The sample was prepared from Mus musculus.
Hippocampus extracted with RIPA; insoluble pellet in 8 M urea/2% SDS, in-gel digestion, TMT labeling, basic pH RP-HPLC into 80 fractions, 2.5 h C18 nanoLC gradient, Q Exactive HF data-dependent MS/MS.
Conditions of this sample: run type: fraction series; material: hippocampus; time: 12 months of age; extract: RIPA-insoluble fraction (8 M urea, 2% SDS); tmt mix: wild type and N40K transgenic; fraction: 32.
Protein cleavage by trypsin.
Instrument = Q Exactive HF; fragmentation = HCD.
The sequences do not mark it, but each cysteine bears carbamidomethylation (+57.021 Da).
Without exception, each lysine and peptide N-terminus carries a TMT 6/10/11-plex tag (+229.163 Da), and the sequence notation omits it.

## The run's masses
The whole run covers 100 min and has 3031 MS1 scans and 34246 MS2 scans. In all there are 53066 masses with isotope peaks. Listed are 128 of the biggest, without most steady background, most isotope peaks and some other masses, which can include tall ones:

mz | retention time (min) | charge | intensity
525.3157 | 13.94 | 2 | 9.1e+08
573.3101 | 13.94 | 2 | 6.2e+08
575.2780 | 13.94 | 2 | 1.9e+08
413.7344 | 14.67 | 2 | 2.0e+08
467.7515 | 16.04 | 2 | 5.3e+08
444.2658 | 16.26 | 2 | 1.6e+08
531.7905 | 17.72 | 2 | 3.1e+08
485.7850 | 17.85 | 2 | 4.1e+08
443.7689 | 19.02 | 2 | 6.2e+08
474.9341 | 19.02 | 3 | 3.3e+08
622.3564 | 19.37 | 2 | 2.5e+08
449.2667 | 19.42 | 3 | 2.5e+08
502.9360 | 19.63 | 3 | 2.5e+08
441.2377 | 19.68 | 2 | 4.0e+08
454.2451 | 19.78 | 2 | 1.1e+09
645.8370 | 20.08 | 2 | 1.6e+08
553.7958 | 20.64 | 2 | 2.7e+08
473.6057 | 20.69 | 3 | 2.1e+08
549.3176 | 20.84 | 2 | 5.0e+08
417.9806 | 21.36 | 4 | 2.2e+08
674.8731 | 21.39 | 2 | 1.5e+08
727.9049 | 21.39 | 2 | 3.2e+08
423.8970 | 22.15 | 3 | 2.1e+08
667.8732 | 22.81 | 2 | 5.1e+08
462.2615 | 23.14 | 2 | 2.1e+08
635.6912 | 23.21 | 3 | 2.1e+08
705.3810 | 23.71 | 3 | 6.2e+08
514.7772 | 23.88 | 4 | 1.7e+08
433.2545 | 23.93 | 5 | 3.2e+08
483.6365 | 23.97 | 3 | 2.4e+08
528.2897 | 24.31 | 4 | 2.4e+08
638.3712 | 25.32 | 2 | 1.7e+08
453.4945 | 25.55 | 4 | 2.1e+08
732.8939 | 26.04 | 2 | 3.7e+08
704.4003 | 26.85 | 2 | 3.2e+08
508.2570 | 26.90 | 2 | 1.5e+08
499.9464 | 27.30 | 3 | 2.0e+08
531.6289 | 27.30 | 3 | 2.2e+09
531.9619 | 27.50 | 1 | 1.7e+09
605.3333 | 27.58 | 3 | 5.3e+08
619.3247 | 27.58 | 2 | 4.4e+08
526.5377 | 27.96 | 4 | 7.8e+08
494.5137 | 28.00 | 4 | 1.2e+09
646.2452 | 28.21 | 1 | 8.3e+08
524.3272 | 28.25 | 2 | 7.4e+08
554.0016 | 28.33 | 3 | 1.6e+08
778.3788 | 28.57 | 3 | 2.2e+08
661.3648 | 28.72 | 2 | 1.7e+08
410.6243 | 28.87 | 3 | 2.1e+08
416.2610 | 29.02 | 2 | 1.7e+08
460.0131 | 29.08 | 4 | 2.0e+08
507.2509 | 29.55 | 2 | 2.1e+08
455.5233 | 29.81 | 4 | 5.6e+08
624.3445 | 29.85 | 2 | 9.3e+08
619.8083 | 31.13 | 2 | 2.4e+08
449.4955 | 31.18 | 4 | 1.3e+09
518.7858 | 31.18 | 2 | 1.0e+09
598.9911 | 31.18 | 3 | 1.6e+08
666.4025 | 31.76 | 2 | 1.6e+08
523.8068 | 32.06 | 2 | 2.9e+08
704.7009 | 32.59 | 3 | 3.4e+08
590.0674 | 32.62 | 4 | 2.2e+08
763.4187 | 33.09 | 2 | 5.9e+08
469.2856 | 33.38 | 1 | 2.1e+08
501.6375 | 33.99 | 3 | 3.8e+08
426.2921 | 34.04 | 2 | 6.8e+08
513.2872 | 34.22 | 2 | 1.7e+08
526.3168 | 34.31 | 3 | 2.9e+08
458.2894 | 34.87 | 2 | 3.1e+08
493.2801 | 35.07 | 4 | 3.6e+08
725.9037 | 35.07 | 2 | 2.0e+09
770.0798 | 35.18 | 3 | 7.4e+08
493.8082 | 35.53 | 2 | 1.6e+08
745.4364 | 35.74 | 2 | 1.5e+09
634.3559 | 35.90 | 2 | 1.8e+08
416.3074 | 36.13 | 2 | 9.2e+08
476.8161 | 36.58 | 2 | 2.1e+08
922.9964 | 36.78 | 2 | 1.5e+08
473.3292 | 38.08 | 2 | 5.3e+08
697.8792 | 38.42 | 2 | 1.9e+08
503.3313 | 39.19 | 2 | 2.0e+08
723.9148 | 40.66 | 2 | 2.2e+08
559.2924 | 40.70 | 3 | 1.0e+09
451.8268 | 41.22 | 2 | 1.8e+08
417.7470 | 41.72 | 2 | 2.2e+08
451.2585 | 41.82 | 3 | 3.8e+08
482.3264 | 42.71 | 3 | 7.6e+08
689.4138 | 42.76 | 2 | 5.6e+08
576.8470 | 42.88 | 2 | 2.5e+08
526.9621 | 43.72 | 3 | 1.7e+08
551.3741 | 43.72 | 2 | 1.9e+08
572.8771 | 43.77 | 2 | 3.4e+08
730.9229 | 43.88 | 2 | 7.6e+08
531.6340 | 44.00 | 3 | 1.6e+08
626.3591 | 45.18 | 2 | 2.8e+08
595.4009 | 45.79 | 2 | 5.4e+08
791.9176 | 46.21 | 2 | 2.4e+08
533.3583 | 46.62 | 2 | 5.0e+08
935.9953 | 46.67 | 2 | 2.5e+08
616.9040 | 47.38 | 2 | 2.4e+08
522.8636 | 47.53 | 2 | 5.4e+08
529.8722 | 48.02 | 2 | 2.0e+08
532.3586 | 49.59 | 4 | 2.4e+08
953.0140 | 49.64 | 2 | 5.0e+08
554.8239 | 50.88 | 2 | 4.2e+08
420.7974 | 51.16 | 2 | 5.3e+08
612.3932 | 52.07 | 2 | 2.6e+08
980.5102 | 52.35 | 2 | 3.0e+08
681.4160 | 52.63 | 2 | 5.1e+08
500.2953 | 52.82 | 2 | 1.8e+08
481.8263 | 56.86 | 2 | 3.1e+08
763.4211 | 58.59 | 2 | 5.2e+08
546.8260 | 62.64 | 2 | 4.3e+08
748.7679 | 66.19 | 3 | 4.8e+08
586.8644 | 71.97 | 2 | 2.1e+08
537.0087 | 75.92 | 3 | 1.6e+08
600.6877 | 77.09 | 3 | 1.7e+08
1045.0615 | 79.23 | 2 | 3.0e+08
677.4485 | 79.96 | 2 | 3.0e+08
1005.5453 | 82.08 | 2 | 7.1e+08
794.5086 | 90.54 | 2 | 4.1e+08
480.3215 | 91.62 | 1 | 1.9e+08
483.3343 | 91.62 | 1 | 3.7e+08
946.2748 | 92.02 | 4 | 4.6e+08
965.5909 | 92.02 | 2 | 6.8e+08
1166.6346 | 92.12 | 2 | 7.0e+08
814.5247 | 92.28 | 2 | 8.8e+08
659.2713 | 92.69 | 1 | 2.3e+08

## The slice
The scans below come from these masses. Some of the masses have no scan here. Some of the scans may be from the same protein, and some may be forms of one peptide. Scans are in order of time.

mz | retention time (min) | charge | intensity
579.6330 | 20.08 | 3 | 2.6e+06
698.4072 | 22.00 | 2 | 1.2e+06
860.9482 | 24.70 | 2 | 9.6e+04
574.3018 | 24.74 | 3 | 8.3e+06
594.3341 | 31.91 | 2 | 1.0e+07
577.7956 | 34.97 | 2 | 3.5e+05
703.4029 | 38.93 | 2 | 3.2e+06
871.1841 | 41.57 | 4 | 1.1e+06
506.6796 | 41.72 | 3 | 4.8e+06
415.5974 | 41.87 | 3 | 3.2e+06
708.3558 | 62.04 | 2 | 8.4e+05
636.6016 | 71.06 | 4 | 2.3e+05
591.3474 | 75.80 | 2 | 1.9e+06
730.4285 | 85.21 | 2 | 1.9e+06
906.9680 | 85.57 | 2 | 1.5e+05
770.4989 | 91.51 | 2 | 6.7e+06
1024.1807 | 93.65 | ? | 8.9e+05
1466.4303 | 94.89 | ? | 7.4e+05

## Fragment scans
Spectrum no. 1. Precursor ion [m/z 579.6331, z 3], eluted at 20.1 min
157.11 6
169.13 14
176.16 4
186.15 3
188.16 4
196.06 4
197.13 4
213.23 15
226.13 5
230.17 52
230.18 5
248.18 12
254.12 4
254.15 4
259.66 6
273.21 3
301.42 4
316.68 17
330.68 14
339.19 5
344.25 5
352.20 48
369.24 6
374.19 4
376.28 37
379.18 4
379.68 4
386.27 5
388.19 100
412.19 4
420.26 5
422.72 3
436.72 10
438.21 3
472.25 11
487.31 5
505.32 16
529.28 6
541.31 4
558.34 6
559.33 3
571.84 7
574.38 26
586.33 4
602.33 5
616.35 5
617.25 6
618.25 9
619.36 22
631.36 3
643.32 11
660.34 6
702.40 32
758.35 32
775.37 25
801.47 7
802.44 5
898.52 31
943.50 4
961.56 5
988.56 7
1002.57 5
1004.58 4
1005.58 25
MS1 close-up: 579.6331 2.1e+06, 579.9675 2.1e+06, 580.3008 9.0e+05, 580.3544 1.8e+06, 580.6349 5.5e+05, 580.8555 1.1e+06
Suggested sequence: RCNDPVM[Oxidation]NEK
Conf.: 0.99
Lower-ranked matches: n/a
Protein: Connector enhancer of kinase suppressor of ras 2 (Cnksr2, Q80YA9)
Fragment annotation: [(230.17, "cleaved tag"), (330.68, "b3 2+"), (376.28, "y1"), (379.18, "b4-H2O 2+"), (379.68, "b4-NH3 2+"), (386.27, "b1"), (388.19, "b4 2+"), (436.72, "b5 2+"), (487.31, "y2-H2O"), (505.32, "y2"), (529.28, "b2-NH3"), (602.33, "y3-NH3"), (619.36, "y3"), (643.32, "b3-NH3"), (660.34, "b3"), (702.40, "y4-CH4SO"), (758.35, "b4-NH3"), (775.37, "b4"), (801.47, "y5-CH4SO"), (898.52, "y6-CH4SO")]

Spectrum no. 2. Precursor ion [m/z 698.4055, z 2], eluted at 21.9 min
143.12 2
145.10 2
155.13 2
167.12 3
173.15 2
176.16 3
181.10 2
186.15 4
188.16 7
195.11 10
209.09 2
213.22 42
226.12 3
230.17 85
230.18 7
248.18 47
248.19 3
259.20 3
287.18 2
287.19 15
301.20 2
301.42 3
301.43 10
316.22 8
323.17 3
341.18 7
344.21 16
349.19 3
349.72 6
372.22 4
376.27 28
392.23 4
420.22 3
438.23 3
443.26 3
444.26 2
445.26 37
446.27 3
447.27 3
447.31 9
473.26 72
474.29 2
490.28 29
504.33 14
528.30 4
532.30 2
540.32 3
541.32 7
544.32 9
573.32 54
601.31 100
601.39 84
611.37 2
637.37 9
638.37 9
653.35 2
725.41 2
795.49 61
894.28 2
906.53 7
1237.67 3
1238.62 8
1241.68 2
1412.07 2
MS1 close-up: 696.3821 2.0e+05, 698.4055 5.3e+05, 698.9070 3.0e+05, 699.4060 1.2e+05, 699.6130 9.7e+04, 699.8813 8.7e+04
Suggested sequence: GGEQPPPGAK
Conf.: 0.99
Lower-ranked matches: n/a
Protein: Trafficking protein particle complex subunit 14 (Trappc14, Q3UTZ3)
Fragment annotation: [(167.12, "int PP-CO"), (195.11, "int PP"), (226.12, "int QP"), (230.17, "cleaved tag"), (259.20, "a1"), (287.19, "b1"), (316.22, "a2"), (323.17, "int QPP"), (344.21, "b2"), (349.19, "int PPPG"), (349.72, "y5 2+"), (376.27, "y1"), (420.22, "int QPPP"), (445.26, "a3"), (447.31, "y2"), (473.26, "b3"), (504.33, "y3"), (573.32, "a4"), (601.31, "b4"), (601.39, "y4"), (795.49, "y6"), (906.53, "y7-NH3")]

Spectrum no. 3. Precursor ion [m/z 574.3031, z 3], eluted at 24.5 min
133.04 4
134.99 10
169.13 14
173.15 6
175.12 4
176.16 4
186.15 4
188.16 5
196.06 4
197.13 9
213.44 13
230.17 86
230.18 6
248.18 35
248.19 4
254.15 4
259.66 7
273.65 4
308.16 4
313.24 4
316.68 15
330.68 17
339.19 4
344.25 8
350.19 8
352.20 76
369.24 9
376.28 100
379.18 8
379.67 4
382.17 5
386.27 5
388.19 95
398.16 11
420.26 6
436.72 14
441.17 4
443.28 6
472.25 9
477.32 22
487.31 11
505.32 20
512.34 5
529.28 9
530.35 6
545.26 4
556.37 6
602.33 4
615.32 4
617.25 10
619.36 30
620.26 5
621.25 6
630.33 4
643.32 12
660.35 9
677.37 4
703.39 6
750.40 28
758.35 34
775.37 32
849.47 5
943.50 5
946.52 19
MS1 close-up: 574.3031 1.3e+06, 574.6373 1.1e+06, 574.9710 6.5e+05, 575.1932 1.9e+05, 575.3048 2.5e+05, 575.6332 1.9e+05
Relative to scan 1, the neutral mass is about 15.99 Da lighter. Shared peaks include that scan's b3, b3 2+, b4, b4 2+, b5 2+, y1, y2 and y3.
Suggested sequence: RCNDPVMNEK
Conf.: 0.99
Lower-ranked matches: n/a
Protein: Connector enhancer of kinase suppressor of ras 2 (Cnksr2, Q80YA9)
Fragment annotation: [(133.04, "C(cam) immonium"), (169.13, "int PV-CO"), (197.13, "int PV"), (230.17, "cleaved tag"), (273.65, "b2 2+"), (330.68, "b3 2+"), (376.28, "y1"), (379.18, "b4-H2O 2+"), (379.67, "b4-NH3 2+"), (386.27, "b1"), (388.19, "b4 2+"), (436.72, "b5 2+"), (487.31, "y2-H2O"), (505.32, "y2"), (529.28, "b2-NH3"), (602.33, "y3-NH3"), (619.36, "y3"), (643.32, "b3-NH3"), (660.35, "b3"), (750.40, "y4"), (758.35, "b4-NH3"), (775.37, "b4"), (849.47, "y5"), (946.52, "y6")]

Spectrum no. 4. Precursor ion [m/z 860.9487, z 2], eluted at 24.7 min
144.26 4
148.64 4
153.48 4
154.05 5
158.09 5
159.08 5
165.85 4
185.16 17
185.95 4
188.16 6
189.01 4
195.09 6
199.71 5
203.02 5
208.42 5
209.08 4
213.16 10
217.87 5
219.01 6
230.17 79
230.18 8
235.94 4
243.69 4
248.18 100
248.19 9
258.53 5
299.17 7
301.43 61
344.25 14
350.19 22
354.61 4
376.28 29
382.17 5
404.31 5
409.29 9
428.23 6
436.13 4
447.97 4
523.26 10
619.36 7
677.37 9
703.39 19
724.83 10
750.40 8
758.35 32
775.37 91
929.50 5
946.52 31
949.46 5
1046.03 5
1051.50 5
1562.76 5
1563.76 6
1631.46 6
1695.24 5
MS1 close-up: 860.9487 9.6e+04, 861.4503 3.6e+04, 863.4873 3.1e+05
Same neutral mass as scan 3, in a different charge state and at about the same time. Shared peaks include that scan's b4, y1, y3, y4 and y6.
Suggested sequence: RCNDPVMNEK
Conf.: 0.90
Lower-ranked matches: n/a
Protein: Connector enhancer of kinase suppressor of ras 2 (Cnksr2, Q80YA9)
Fragment annotation: [(230.17, "cleaved tag"), (376.28, "y1"), (619.36, "y3"), (750.40, "y4"), (758.35, "b4-NH3"), (775.37, "b4"), (929.50, "y6-NH3"), (946.52, "y6")]

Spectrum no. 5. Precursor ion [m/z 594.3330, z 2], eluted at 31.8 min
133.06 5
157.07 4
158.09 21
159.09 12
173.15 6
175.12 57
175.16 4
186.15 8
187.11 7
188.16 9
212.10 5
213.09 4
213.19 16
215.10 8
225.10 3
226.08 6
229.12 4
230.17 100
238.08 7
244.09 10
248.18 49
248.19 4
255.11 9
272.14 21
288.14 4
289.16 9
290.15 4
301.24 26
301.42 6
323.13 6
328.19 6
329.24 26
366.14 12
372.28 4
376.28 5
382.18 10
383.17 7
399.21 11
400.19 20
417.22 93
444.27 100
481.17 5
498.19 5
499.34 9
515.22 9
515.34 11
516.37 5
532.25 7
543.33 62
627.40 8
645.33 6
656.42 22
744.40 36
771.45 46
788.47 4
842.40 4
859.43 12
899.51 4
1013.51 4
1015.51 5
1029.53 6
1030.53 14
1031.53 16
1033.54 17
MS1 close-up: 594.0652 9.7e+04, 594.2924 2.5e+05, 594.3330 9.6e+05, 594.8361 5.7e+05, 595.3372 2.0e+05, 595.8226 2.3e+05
Suggested sequence: VDVIDQNR
Conf.: 0.99
Lower-ranked matches: n/a
Protein: Large ribosomal subunit protein eL14 (Rpl14, Q9CR57)
Fragment annotation: [(158.09, "y1-NH3"), (175.12, "y1"), (187.11, "int DV-CO"), (215.10, "int DV"), (229.12, "int ID"), (230.17, "cleaved tag"), (244.09, "int DQ"), (272.14, "y2-NH3"), (289.16, "y2"), (301.24, "a1"), (328.19, "int DVI"), (329.24, "b1"), (399.21, "y3-H2O"), (400.19, "y3-NH3"), (417.22, "y3"), (444.27, "b2"), (515.22, "y4-NH3"), (515.34, "a3"), (532.25, "y4"), (543.33, "b3"), (645.33, "y5"), (656.42, "b4"), (744.40, "y6"), (771.45, "b5"), (842.40, "y7-NH3"), (859.43, "y7"), (899.51, "b6")]

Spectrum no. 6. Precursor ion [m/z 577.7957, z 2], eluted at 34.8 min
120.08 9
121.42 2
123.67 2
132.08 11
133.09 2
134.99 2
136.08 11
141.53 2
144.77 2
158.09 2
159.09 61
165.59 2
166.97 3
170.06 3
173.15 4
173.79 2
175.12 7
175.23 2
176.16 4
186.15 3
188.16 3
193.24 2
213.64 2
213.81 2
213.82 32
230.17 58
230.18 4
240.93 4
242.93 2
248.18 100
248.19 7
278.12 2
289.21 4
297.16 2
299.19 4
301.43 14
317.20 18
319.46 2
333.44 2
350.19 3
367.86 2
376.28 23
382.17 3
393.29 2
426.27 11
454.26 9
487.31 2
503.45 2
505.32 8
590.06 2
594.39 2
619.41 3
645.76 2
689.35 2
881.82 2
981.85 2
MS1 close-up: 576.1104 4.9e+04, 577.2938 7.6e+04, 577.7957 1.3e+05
Suggested sequence: unknown

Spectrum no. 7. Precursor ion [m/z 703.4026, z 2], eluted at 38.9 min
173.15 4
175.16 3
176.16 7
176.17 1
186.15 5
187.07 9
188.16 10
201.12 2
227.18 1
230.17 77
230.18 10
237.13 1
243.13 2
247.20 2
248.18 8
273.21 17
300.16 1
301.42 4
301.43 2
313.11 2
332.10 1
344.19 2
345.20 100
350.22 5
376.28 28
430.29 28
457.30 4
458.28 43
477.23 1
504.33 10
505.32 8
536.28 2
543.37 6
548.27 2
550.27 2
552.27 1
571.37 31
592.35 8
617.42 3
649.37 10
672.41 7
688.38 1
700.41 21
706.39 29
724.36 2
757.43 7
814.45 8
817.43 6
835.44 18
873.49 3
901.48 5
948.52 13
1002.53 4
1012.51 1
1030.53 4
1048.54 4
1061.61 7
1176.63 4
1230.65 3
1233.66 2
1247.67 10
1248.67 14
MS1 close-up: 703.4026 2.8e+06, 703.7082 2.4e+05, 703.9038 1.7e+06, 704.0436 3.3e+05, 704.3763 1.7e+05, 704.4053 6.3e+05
Suggested sequence: DILEGGSEK
Conf.: 0.99
Lower-ranked matches: n/a
Protein: Synaptotagmin-3 (Syt3, O35681)
Fragment annotation: [(187.07, "int EG"), (227.18, "int IL"), (230.17, "cleaved tag"), (243.13, "int LE"), (300.16, "int LEG"), (345.20, "b1"), (376.28, "y1"), (430.29, "a2"), (458.28, "b2"), (505.32, "y2"), (543.37, "a3"), (571.37, "b3"), (592.35, "y3"), (649.37, "y4"), (672.41, "a4"), (688.38, "y5-H2O"), (700.41, "b4"), (706.39, "y5"), (757.43, "b5"), (814.45, "b6"), (817.43, "y6-H2O"), (835.44, "y6"), (873.49, "a7"), (901.48, "b7"), (948.52, "y7"), (1002.53, "a8"), (1012.51, "b8-H2O"), (1030.53, "b8"), (1061.61, "y8")]

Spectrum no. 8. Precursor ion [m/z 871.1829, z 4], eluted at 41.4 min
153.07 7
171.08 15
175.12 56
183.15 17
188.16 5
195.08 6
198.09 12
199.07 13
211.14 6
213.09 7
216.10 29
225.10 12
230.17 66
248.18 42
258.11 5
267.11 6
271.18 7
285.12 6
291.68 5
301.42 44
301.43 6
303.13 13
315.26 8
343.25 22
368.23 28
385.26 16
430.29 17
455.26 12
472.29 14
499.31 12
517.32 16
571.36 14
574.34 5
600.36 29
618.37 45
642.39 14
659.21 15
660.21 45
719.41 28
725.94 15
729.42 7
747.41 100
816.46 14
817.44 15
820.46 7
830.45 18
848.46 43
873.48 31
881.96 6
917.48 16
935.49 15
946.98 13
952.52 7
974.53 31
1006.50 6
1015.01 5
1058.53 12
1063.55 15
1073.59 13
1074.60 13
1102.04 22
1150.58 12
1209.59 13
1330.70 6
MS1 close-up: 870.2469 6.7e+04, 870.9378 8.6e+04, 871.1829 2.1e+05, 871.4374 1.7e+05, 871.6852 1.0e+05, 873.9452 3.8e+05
Suggested sequence: LSSTETSQSQSSHEEFRQEVTGSSAVSPIR at M+1
Conf.: 0.98
Lower-ranked matches: n/a
Protein: Connector enhancer of kinase suppressor of ras 2 (Cnksr2, Q80YA9)
Fragment annotation: [(175.12, "y1"), (183.15, "int PI-CO"), (198.09, "int SQ-H2O"), (211.14, "int PI"), (216.10, "int SQ"), (225.10, "int SH"), (230.17, "cleaved tag"), (258.11, "int QE"), (267.11, "int HE"), (271.18, "y2-NH3"), (285.12, "int SQS-H2O"), (303.13, "int SQS"), (315.26, "a1"), (343.25, "b1"), (368.23, "y3-NH3"), (385.26, "y3"), (430.29, "b2"), (455.26, "y4-NH3"), (472.29, "y4"), (499.31, "b3-H2O"), (517.32, "b3"), (571.36, "y5"), (600.36, "b4-H2O"), (618.37, "b4"), (642.39, "y6"), (719.41, "a5"), (729.42, "y7"), (747.41, "b5"), (816.46, "y8"), (817.44, "y15 2+"), (820.46, "a6"), (830.45, "b6-H2O"), (848.46, "b6"), (873.48, "y9"), (881.96, "y16 2+"), (917.48, "b7-H2O"), (935.49, "b7"), (974.53, "y10"), (1006.50, "y18-NH3 2+"), (1015.01, "y18 2+"), (1058.53, "y19 2+"), (1063.55, "b8"), (1073.59, "y11"), (1074.60, "y11 M+1"), (1102.04, "y20 2+"), (1150.58, "b9"), (1209.59, "y22 2+"), (1330.70, "y13")]

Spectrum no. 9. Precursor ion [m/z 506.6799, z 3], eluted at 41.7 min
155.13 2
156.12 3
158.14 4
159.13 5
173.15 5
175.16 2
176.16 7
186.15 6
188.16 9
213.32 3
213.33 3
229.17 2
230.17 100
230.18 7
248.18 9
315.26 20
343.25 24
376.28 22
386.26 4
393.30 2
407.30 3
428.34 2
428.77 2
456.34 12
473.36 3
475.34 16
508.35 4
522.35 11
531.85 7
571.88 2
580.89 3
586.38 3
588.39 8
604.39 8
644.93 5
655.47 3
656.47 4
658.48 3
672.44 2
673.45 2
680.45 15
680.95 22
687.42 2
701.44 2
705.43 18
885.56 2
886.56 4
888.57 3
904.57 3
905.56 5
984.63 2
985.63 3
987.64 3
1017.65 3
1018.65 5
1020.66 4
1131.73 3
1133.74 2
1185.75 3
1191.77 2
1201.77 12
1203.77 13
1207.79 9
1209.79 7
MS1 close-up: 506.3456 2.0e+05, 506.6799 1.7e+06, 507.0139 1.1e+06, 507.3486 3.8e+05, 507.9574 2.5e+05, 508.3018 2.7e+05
Suggested sequence: IIKTEVK
Conf.: 0.99
Lower-ranked matches: n/a
Protein: Large ribosomal subunit protein eL14 (Rpl14, Q9CR57)
Fragment annotation: [(230.17, "cleaved tag"), (315.26, "a1"), (343.25, "b1"), (376.28, "y1"), (407.30, "b3 2+"), (428.34, "a2"), (456.34, "b2"), (475.34, "y2"), (522.35, "b5 2+"), (531.85, "y5 2+"), (571.88, "b6 2+"), (586.38, "y3-H2O"), (588.39, "y6 2+"), (604.39, "y3"), (687.42, "y4-H2O"), (701.44, "int IKTE"), (705.43, "y4")]

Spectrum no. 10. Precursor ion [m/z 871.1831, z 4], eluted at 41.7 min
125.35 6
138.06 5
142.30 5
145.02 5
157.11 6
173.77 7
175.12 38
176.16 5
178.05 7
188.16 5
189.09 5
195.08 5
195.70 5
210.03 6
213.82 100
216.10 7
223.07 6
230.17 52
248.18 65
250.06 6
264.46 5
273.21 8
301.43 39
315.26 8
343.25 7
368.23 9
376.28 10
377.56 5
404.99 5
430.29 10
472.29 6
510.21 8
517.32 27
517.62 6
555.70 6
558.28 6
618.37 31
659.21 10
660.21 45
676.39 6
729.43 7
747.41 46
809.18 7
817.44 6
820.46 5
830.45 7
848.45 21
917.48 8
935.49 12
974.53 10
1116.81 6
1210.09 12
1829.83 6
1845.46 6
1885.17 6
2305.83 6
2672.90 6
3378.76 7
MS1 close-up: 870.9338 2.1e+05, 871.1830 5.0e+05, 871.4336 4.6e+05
Suggested sequence: LSSTETSQSQSSHEEFRQEVTGSSAVSPIR at M+1
Conf.: 0.85
Lower-ranked matches: another sequence or form (0.15)
Protein: Connector enhancer of kinase suppressor of ras 2 (Cnksr2, Q80YA9)
Fragment annotation: [(157.11, "y1-H2O"), (175.12, "y1"), (230.17, "cleaved tag"), (315.26, "a1"), (343.25, "b1"), (368.23, "y3-NH3"), (430.29, "b2"), (472.29, "y4"), (517.32, "b3"), (618.37, "b4"), (729.43, "y7"), (747.41, "b5"), (817.44, "y15 2+"), (820.46, "a6"), (830.45, "b6-H2O"), (848.45, "b6"), (917.48, "b7-H2O"), (935.49, "b7"), (974.53, "y10"), (1829.83, "b15-H2O")]

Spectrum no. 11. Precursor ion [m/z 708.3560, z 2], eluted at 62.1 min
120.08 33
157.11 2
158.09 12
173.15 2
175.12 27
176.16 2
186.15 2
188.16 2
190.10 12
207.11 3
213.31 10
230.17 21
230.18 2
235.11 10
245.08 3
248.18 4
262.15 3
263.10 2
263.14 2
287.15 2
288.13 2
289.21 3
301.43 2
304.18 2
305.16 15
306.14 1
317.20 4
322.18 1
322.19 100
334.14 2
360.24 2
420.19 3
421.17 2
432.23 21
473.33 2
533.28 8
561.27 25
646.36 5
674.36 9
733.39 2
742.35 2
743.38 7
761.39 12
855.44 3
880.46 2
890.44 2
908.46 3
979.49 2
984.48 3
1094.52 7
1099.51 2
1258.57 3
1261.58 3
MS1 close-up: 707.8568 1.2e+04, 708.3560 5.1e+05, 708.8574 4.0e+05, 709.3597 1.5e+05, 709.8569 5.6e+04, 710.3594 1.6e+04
Suggested sequence: SDEISFADFR
Conf.: 0.99
Lower-ranked matches: n/a
Protein: Rab3 GTPase-activating protein catalytic subunit (Rab3gap1, Q80UJ7)
Fragment annotation: [(120.08, "F immonium"), (157.11, "y1-H2O"), (158.09, "y1-NH3"), (175.12, "y1"), (207.11, "int SF-CO"), (230.17, "cleaved tag"), (235.11, "int SF"), (245.08, "int DE"), (263.10, "int DF"), (288.13, "int SFA-H2O"), (289.21, "a1"), (304.18, "y2-H2O"), (305.16, "y2-NH3"), (306.14, "int SFA"), (317.20, "b1"), (322.19, "y2"), (334.14, "int FAD"), (420.19, "y3-NH3"), (421.17, "int SFAD"), (432.23, "b2"), (533.28, "a3"), (561.27, "b3"), (646.36, "a4"), (674.36, "b4"), (733.39, "a5"), (742.35, "y6"), (743.38, "b5-H2O"), (761.39, "b5"), (855.44, "y7"), (880.46, "a6"), (890.44, "b6-H2O"), (908.46, "b6"), (979.49, "b7"), (984.48, "y8"), (1094.52, "b8"), (1099.51, "y9")]

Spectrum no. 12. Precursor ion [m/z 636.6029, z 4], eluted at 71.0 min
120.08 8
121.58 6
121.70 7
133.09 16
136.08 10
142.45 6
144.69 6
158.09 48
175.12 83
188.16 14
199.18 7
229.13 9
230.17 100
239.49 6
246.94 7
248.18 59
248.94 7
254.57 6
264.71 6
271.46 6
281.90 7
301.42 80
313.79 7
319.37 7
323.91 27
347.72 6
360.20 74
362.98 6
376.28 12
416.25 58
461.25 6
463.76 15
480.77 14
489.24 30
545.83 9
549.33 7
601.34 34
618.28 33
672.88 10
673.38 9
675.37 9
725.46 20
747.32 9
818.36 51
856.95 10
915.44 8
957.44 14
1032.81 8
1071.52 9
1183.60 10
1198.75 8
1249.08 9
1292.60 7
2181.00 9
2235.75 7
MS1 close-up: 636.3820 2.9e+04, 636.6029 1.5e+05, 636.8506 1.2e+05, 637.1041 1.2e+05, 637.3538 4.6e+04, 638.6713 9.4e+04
Suggested sequence: KEDELQAALLRAEEEGGAR
Conf.: 0.99
Lower-ranked matches: n/a
Protein: Myosin-14 (Myh14, Q6URW6)
Fragment annotation: [(158.09, "y1-NH3"), (175.12, "y1"), (229.13, "y2-NH3"), (230.17, "cleaved tag"), (360.20, "y4"), (416.25, "b3 2+"), (480.77, "b4 2+"), (489.24, "y5"), (601.34, "b6 2+"), (618.28, "y6"), (747.32, "y7"), (818.36, "y8"), (856.95, "y16 2+"), (957.44, "y9-NH3"), (1183.60, "y11-NH3")]

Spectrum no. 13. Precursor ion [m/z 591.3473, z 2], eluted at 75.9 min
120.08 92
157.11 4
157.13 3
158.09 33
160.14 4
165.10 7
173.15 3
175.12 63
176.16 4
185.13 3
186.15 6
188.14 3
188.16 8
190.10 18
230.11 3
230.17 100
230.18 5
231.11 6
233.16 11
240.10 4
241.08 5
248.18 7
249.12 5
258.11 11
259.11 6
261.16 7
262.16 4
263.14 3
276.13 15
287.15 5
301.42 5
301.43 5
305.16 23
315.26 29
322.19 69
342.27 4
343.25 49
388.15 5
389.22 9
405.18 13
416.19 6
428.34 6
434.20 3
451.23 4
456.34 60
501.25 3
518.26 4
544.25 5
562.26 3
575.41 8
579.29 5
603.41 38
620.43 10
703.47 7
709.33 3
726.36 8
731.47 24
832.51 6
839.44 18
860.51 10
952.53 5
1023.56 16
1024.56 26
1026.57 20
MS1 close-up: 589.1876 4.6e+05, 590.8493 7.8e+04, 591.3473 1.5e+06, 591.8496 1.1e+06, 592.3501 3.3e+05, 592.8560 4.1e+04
Suggested sequence: ILFQEFR
Conf.: 0.99
Lower-ranked matches: n/a
Protein: Myosin-14 (Myh14, Q6URW6)
Fragment annotation: [(120.08, "F immonium"), (157.11, "y1-H2O"), (158.09, "y1-NH3"), (175.12, "y1"), (230.11, "int QE-CO"), (230.17, "cleaved tag"), (233.16, "int LF-CO"), (240.10, "int QE-H2O"), (258.11, "int QE"), (261.16, "int LF"), (276.13, "int FQ"), (305.16, "y2-NH3"), (315.26, "a1"), (322.19, "y2"), (343.25, "b1"), (389.22, "int LFQ"), (405.18, "int FQE"), (428.34, "a2"), (434.20, "y3-NH3"), (451.23, "y3"), (456.34, "b2"), (518.26, "int LFQE"), (562.26, "y4-NH3"), (575.41, "a3"), (579.29, "y4"), (603.41, "b3"), (703.47, "a4"), (709.33, "y5-NH3"), (726.36, "y5"), (731.47, "b4"), (832.51, "a5"), (839.44, "y6"), (860.51, "b5")]

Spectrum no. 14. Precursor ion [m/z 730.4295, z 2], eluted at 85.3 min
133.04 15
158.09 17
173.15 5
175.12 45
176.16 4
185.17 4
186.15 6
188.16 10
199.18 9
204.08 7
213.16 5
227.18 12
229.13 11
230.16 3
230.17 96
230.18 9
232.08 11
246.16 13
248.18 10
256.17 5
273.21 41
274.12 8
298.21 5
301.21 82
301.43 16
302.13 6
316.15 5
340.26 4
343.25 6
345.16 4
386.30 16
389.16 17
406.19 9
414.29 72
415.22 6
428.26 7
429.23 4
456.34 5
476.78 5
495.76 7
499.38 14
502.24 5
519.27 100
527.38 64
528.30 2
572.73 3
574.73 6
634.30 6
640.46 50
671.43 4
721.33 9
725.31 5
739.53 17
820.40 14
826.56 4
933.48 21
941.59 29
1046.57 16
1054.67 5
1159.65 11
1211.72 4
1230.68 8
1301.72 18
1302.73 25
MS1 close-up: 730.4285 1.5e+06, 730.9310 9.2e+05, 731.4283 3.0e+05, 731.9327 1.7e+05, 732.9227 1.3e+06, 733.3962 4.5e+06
Suggested sequence: ALILVSDLCAR
Conf.: 0.99
Lower-ranked matches: n/a
Protein: Synaptotagmin-3 (Syt3, O35681)
Fragment annotation: [(133.04, "C(cam) immonium"), (158.09, "y1-NH3"), (175.12, "y1"), (185.17, "int LV-CO"), (199.18, "int LI-CO"), (204.08, "int CA-CO"), (213.16, "int LV"), (227.18, "int LI"), (229.13, "y2-NH3"), (230.17, "cleaved tag"), (232.08, "int CA"), (246.16, "y2"), (273.21, "a1"), (274.12, "int LC"), (301.21, "b1"), (302.13, "int VSD"), (316.15, "int SDL"), (340.26, "int LIL"), (345.16, "int LCA"), (386.30, "a2"), (389.16, "y3-NH3"), (406.19, "y3"), (414.29, "b2"), (415.22, "int LVSD"), (499.38, "a3"), (502.24, "y4-NH3"), (519.27, "y4"), (527.38, "b3"), (634.30, "y5"), (640.46, "b4"), (721.33, "y6"), (739.53, "b5"), (820.40, "y7"), (826.56, "b6"), (933.48, "y8"), (941.59, "b7"), (1046.57, "y9"), (1054.67, "b8"), (1159.65, "y10")]

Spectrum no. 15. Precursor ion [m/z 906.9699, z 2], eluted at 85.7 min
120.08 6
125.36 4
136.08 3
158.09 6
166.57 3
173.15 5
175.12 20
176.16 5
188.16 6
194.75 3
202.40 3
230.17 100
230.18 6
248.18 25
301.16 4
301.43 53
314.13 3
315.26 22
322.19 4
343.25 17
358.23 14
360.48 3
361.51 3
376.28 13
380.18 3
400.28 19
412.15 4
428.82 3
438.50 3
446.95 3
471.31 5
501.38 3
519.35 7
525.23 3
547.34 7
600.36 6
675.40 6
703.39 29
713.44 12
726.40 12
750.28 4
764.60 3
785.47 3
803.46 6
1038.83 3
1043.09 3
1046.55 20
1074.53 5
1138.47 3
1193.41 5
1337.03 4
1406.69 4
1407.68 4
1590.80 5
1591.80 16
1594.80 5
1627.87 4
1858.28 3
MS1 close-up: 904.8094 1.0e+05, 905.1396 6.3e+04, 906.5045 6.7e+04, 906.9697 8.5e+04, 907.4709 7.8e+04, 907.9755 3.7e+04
Suggested sequence: LGFQGAQDLANM[Oxidation]FR
Conf.: 0.99
Lower-ranked matches: n/a
Protein: NmrA-like family domain-containing protein 1 (Nmral1, Q8K2T1)
Fragment annotation: [(120.08, "F immonium"), (158.09, "y1-NH3"), (175.12, "y1"), (230.17, "cleaved tag"), (315.26, "a1"), (322.19, "y2"), (343.25, "b1"), (400.28, "b2"), (519.35, "a3"), (547.34, "b3"), (675.40, "b4"), (703.39, "y6-CH4SO"), (803.46, "b6"), (1046.55, "b8"), (1074.53, "y10-CH4SO"), (1406.69, "y13-CH4SO")]

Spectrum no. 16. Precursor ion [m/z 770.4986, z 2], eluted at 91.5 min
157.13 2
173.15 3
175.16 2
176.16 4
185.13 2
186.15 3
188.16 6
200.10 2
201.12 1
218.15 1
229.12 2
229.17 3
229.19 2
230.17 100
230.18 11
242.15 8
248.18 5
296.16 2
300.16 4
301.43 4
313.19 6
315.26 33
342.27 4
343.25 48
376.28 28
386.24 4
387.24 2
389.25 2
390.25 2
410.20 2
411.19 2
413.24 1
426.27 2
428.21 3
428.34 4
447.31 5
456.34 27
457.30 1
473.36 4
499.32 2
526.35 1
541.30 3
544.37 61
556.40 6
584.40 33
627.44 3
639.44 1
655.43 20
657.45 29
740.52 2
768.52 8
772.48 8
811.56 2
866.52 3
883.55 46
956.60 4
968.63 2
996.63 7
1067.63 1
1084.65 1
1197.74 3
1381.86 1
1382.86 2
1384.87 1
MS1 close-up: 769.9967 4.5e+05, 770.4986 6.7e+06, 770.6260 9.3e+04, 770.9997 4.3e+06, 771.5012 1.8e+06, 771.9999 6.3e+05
Suggested sequence: ILQALDLPAK
Conf.: 0.99
Lower-ranked matches: n/a
Protein: Synaptotagmin-3 (Syt3, O35681)
Fragment annotation: [(157.13, "int AL-CO"), (185.13, "int AL"), (200.10, "int QA"), (201.12, "int LD-CO"), (229.12, "int LD"), (230.17, "cleaved tag"), (242.15, "int LQ"), (300.16, "int ALD"), (313.19, "int LQA"), (315.26, "a1"), (343.25, "b1"), (376.28, "y1"), (413.24, "int ALDL"), (426.27, "int LQAL"), (428.21, "int QALD"), (428.34, "a2"), (447.31, "y2"), (456.34, "b2"), (526.35, "y3-H2O"), (544.37, "y3"), (556.40, "a3"), (584.40, "b3"), (627.44, "a4"), (639.44, "y4-H2O"), (655.43, "b4"), (657.45, "y4"), (740.52, "a5"), (768.52, "b5"), (772.48, "y5"), (866.52, "b6-NH3"), (883.55, "b6"), (956.60, "y7"), (968.63, "a7"), (996.63, "b7"), (1067.63, "y8-NH3"), (1084.65, "y8"), (1197.74, "y9")]

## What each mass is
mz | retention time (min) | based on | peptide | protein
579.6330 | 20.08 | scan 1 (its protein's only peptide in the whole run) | RCNDPVM[Oxidation]NEK | Cnksr2 (rests on one peptide)
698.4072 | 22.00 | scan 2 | GGEQPPPGAK | Trappc14
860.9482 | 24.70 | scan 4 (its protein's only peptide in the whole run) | RCNDPVMNEK | Cnksr2 (rests on one peptide)
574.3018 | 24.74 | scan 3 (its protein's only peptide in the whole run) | RCNDPVMNEK | Cnksr2 (rests on one peptide)
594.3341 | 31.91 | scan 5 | VDVIDQNR | Rpl14
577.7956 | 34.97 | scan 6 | unknown | -
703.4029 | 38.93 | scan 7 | DILEGGSEK | Syt3
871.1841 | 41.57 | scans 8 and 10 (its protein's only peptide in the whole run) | LSSTETSQSQSSHEEFRQEVTGSSAVSPIR at M+1 | Cnksr2 (rests on one peptide)
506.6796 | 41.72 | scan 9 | IIKTEVK | Rpl14
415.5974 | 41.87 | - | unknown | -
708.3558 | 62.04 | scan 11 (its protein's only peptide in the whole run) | SDEISFADFR | Rab3gap1 (rests on one peptide)
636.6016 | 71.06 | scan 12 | KEDELQAALLRAEEEGGAR | Myh14
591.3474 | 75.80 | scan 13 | ILFQEFR | Myh14
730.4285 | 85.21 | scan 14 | ALILVSDLCAR | Syt3
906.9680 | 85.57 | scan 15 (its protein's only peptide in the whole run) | LGFQGAQDLANM[Oxidation]FR | Nmral1 (rests on one peptide)
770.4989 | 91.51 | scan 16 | ILQALDLPAK | Syt3
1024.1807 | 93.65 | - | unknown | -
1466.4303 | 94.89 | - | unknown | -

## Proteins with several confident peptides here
- Scans 1, 3, 4, 8 and 10: 2 peptides of Connector enhancer of kinase suppressor of ras 2 (Cnksr2, Q80YA9). These scans cover residues 730-759 and 940-949 of its 1032 residues.
- Scans 5 and 9: 2 peptides of Large ribosomal subunit protein eL14 (Rpl14, Q9CR57). These scans cover residues 28-35 and 122-128 of its 217 residues.
- Scans 7, 14 and 16: 3 peptides of Synaptotagmin-3 (Syt3, O35681). These scans cover residues 13-23, 317-326 and 418-426 of its 587 residues.
- Scans 12 and 13: 2 peptides of Myosin-14 (Myh14, Q6URW6). These scans cover residues 740-746 and 1109-1127 of its 2000 residues.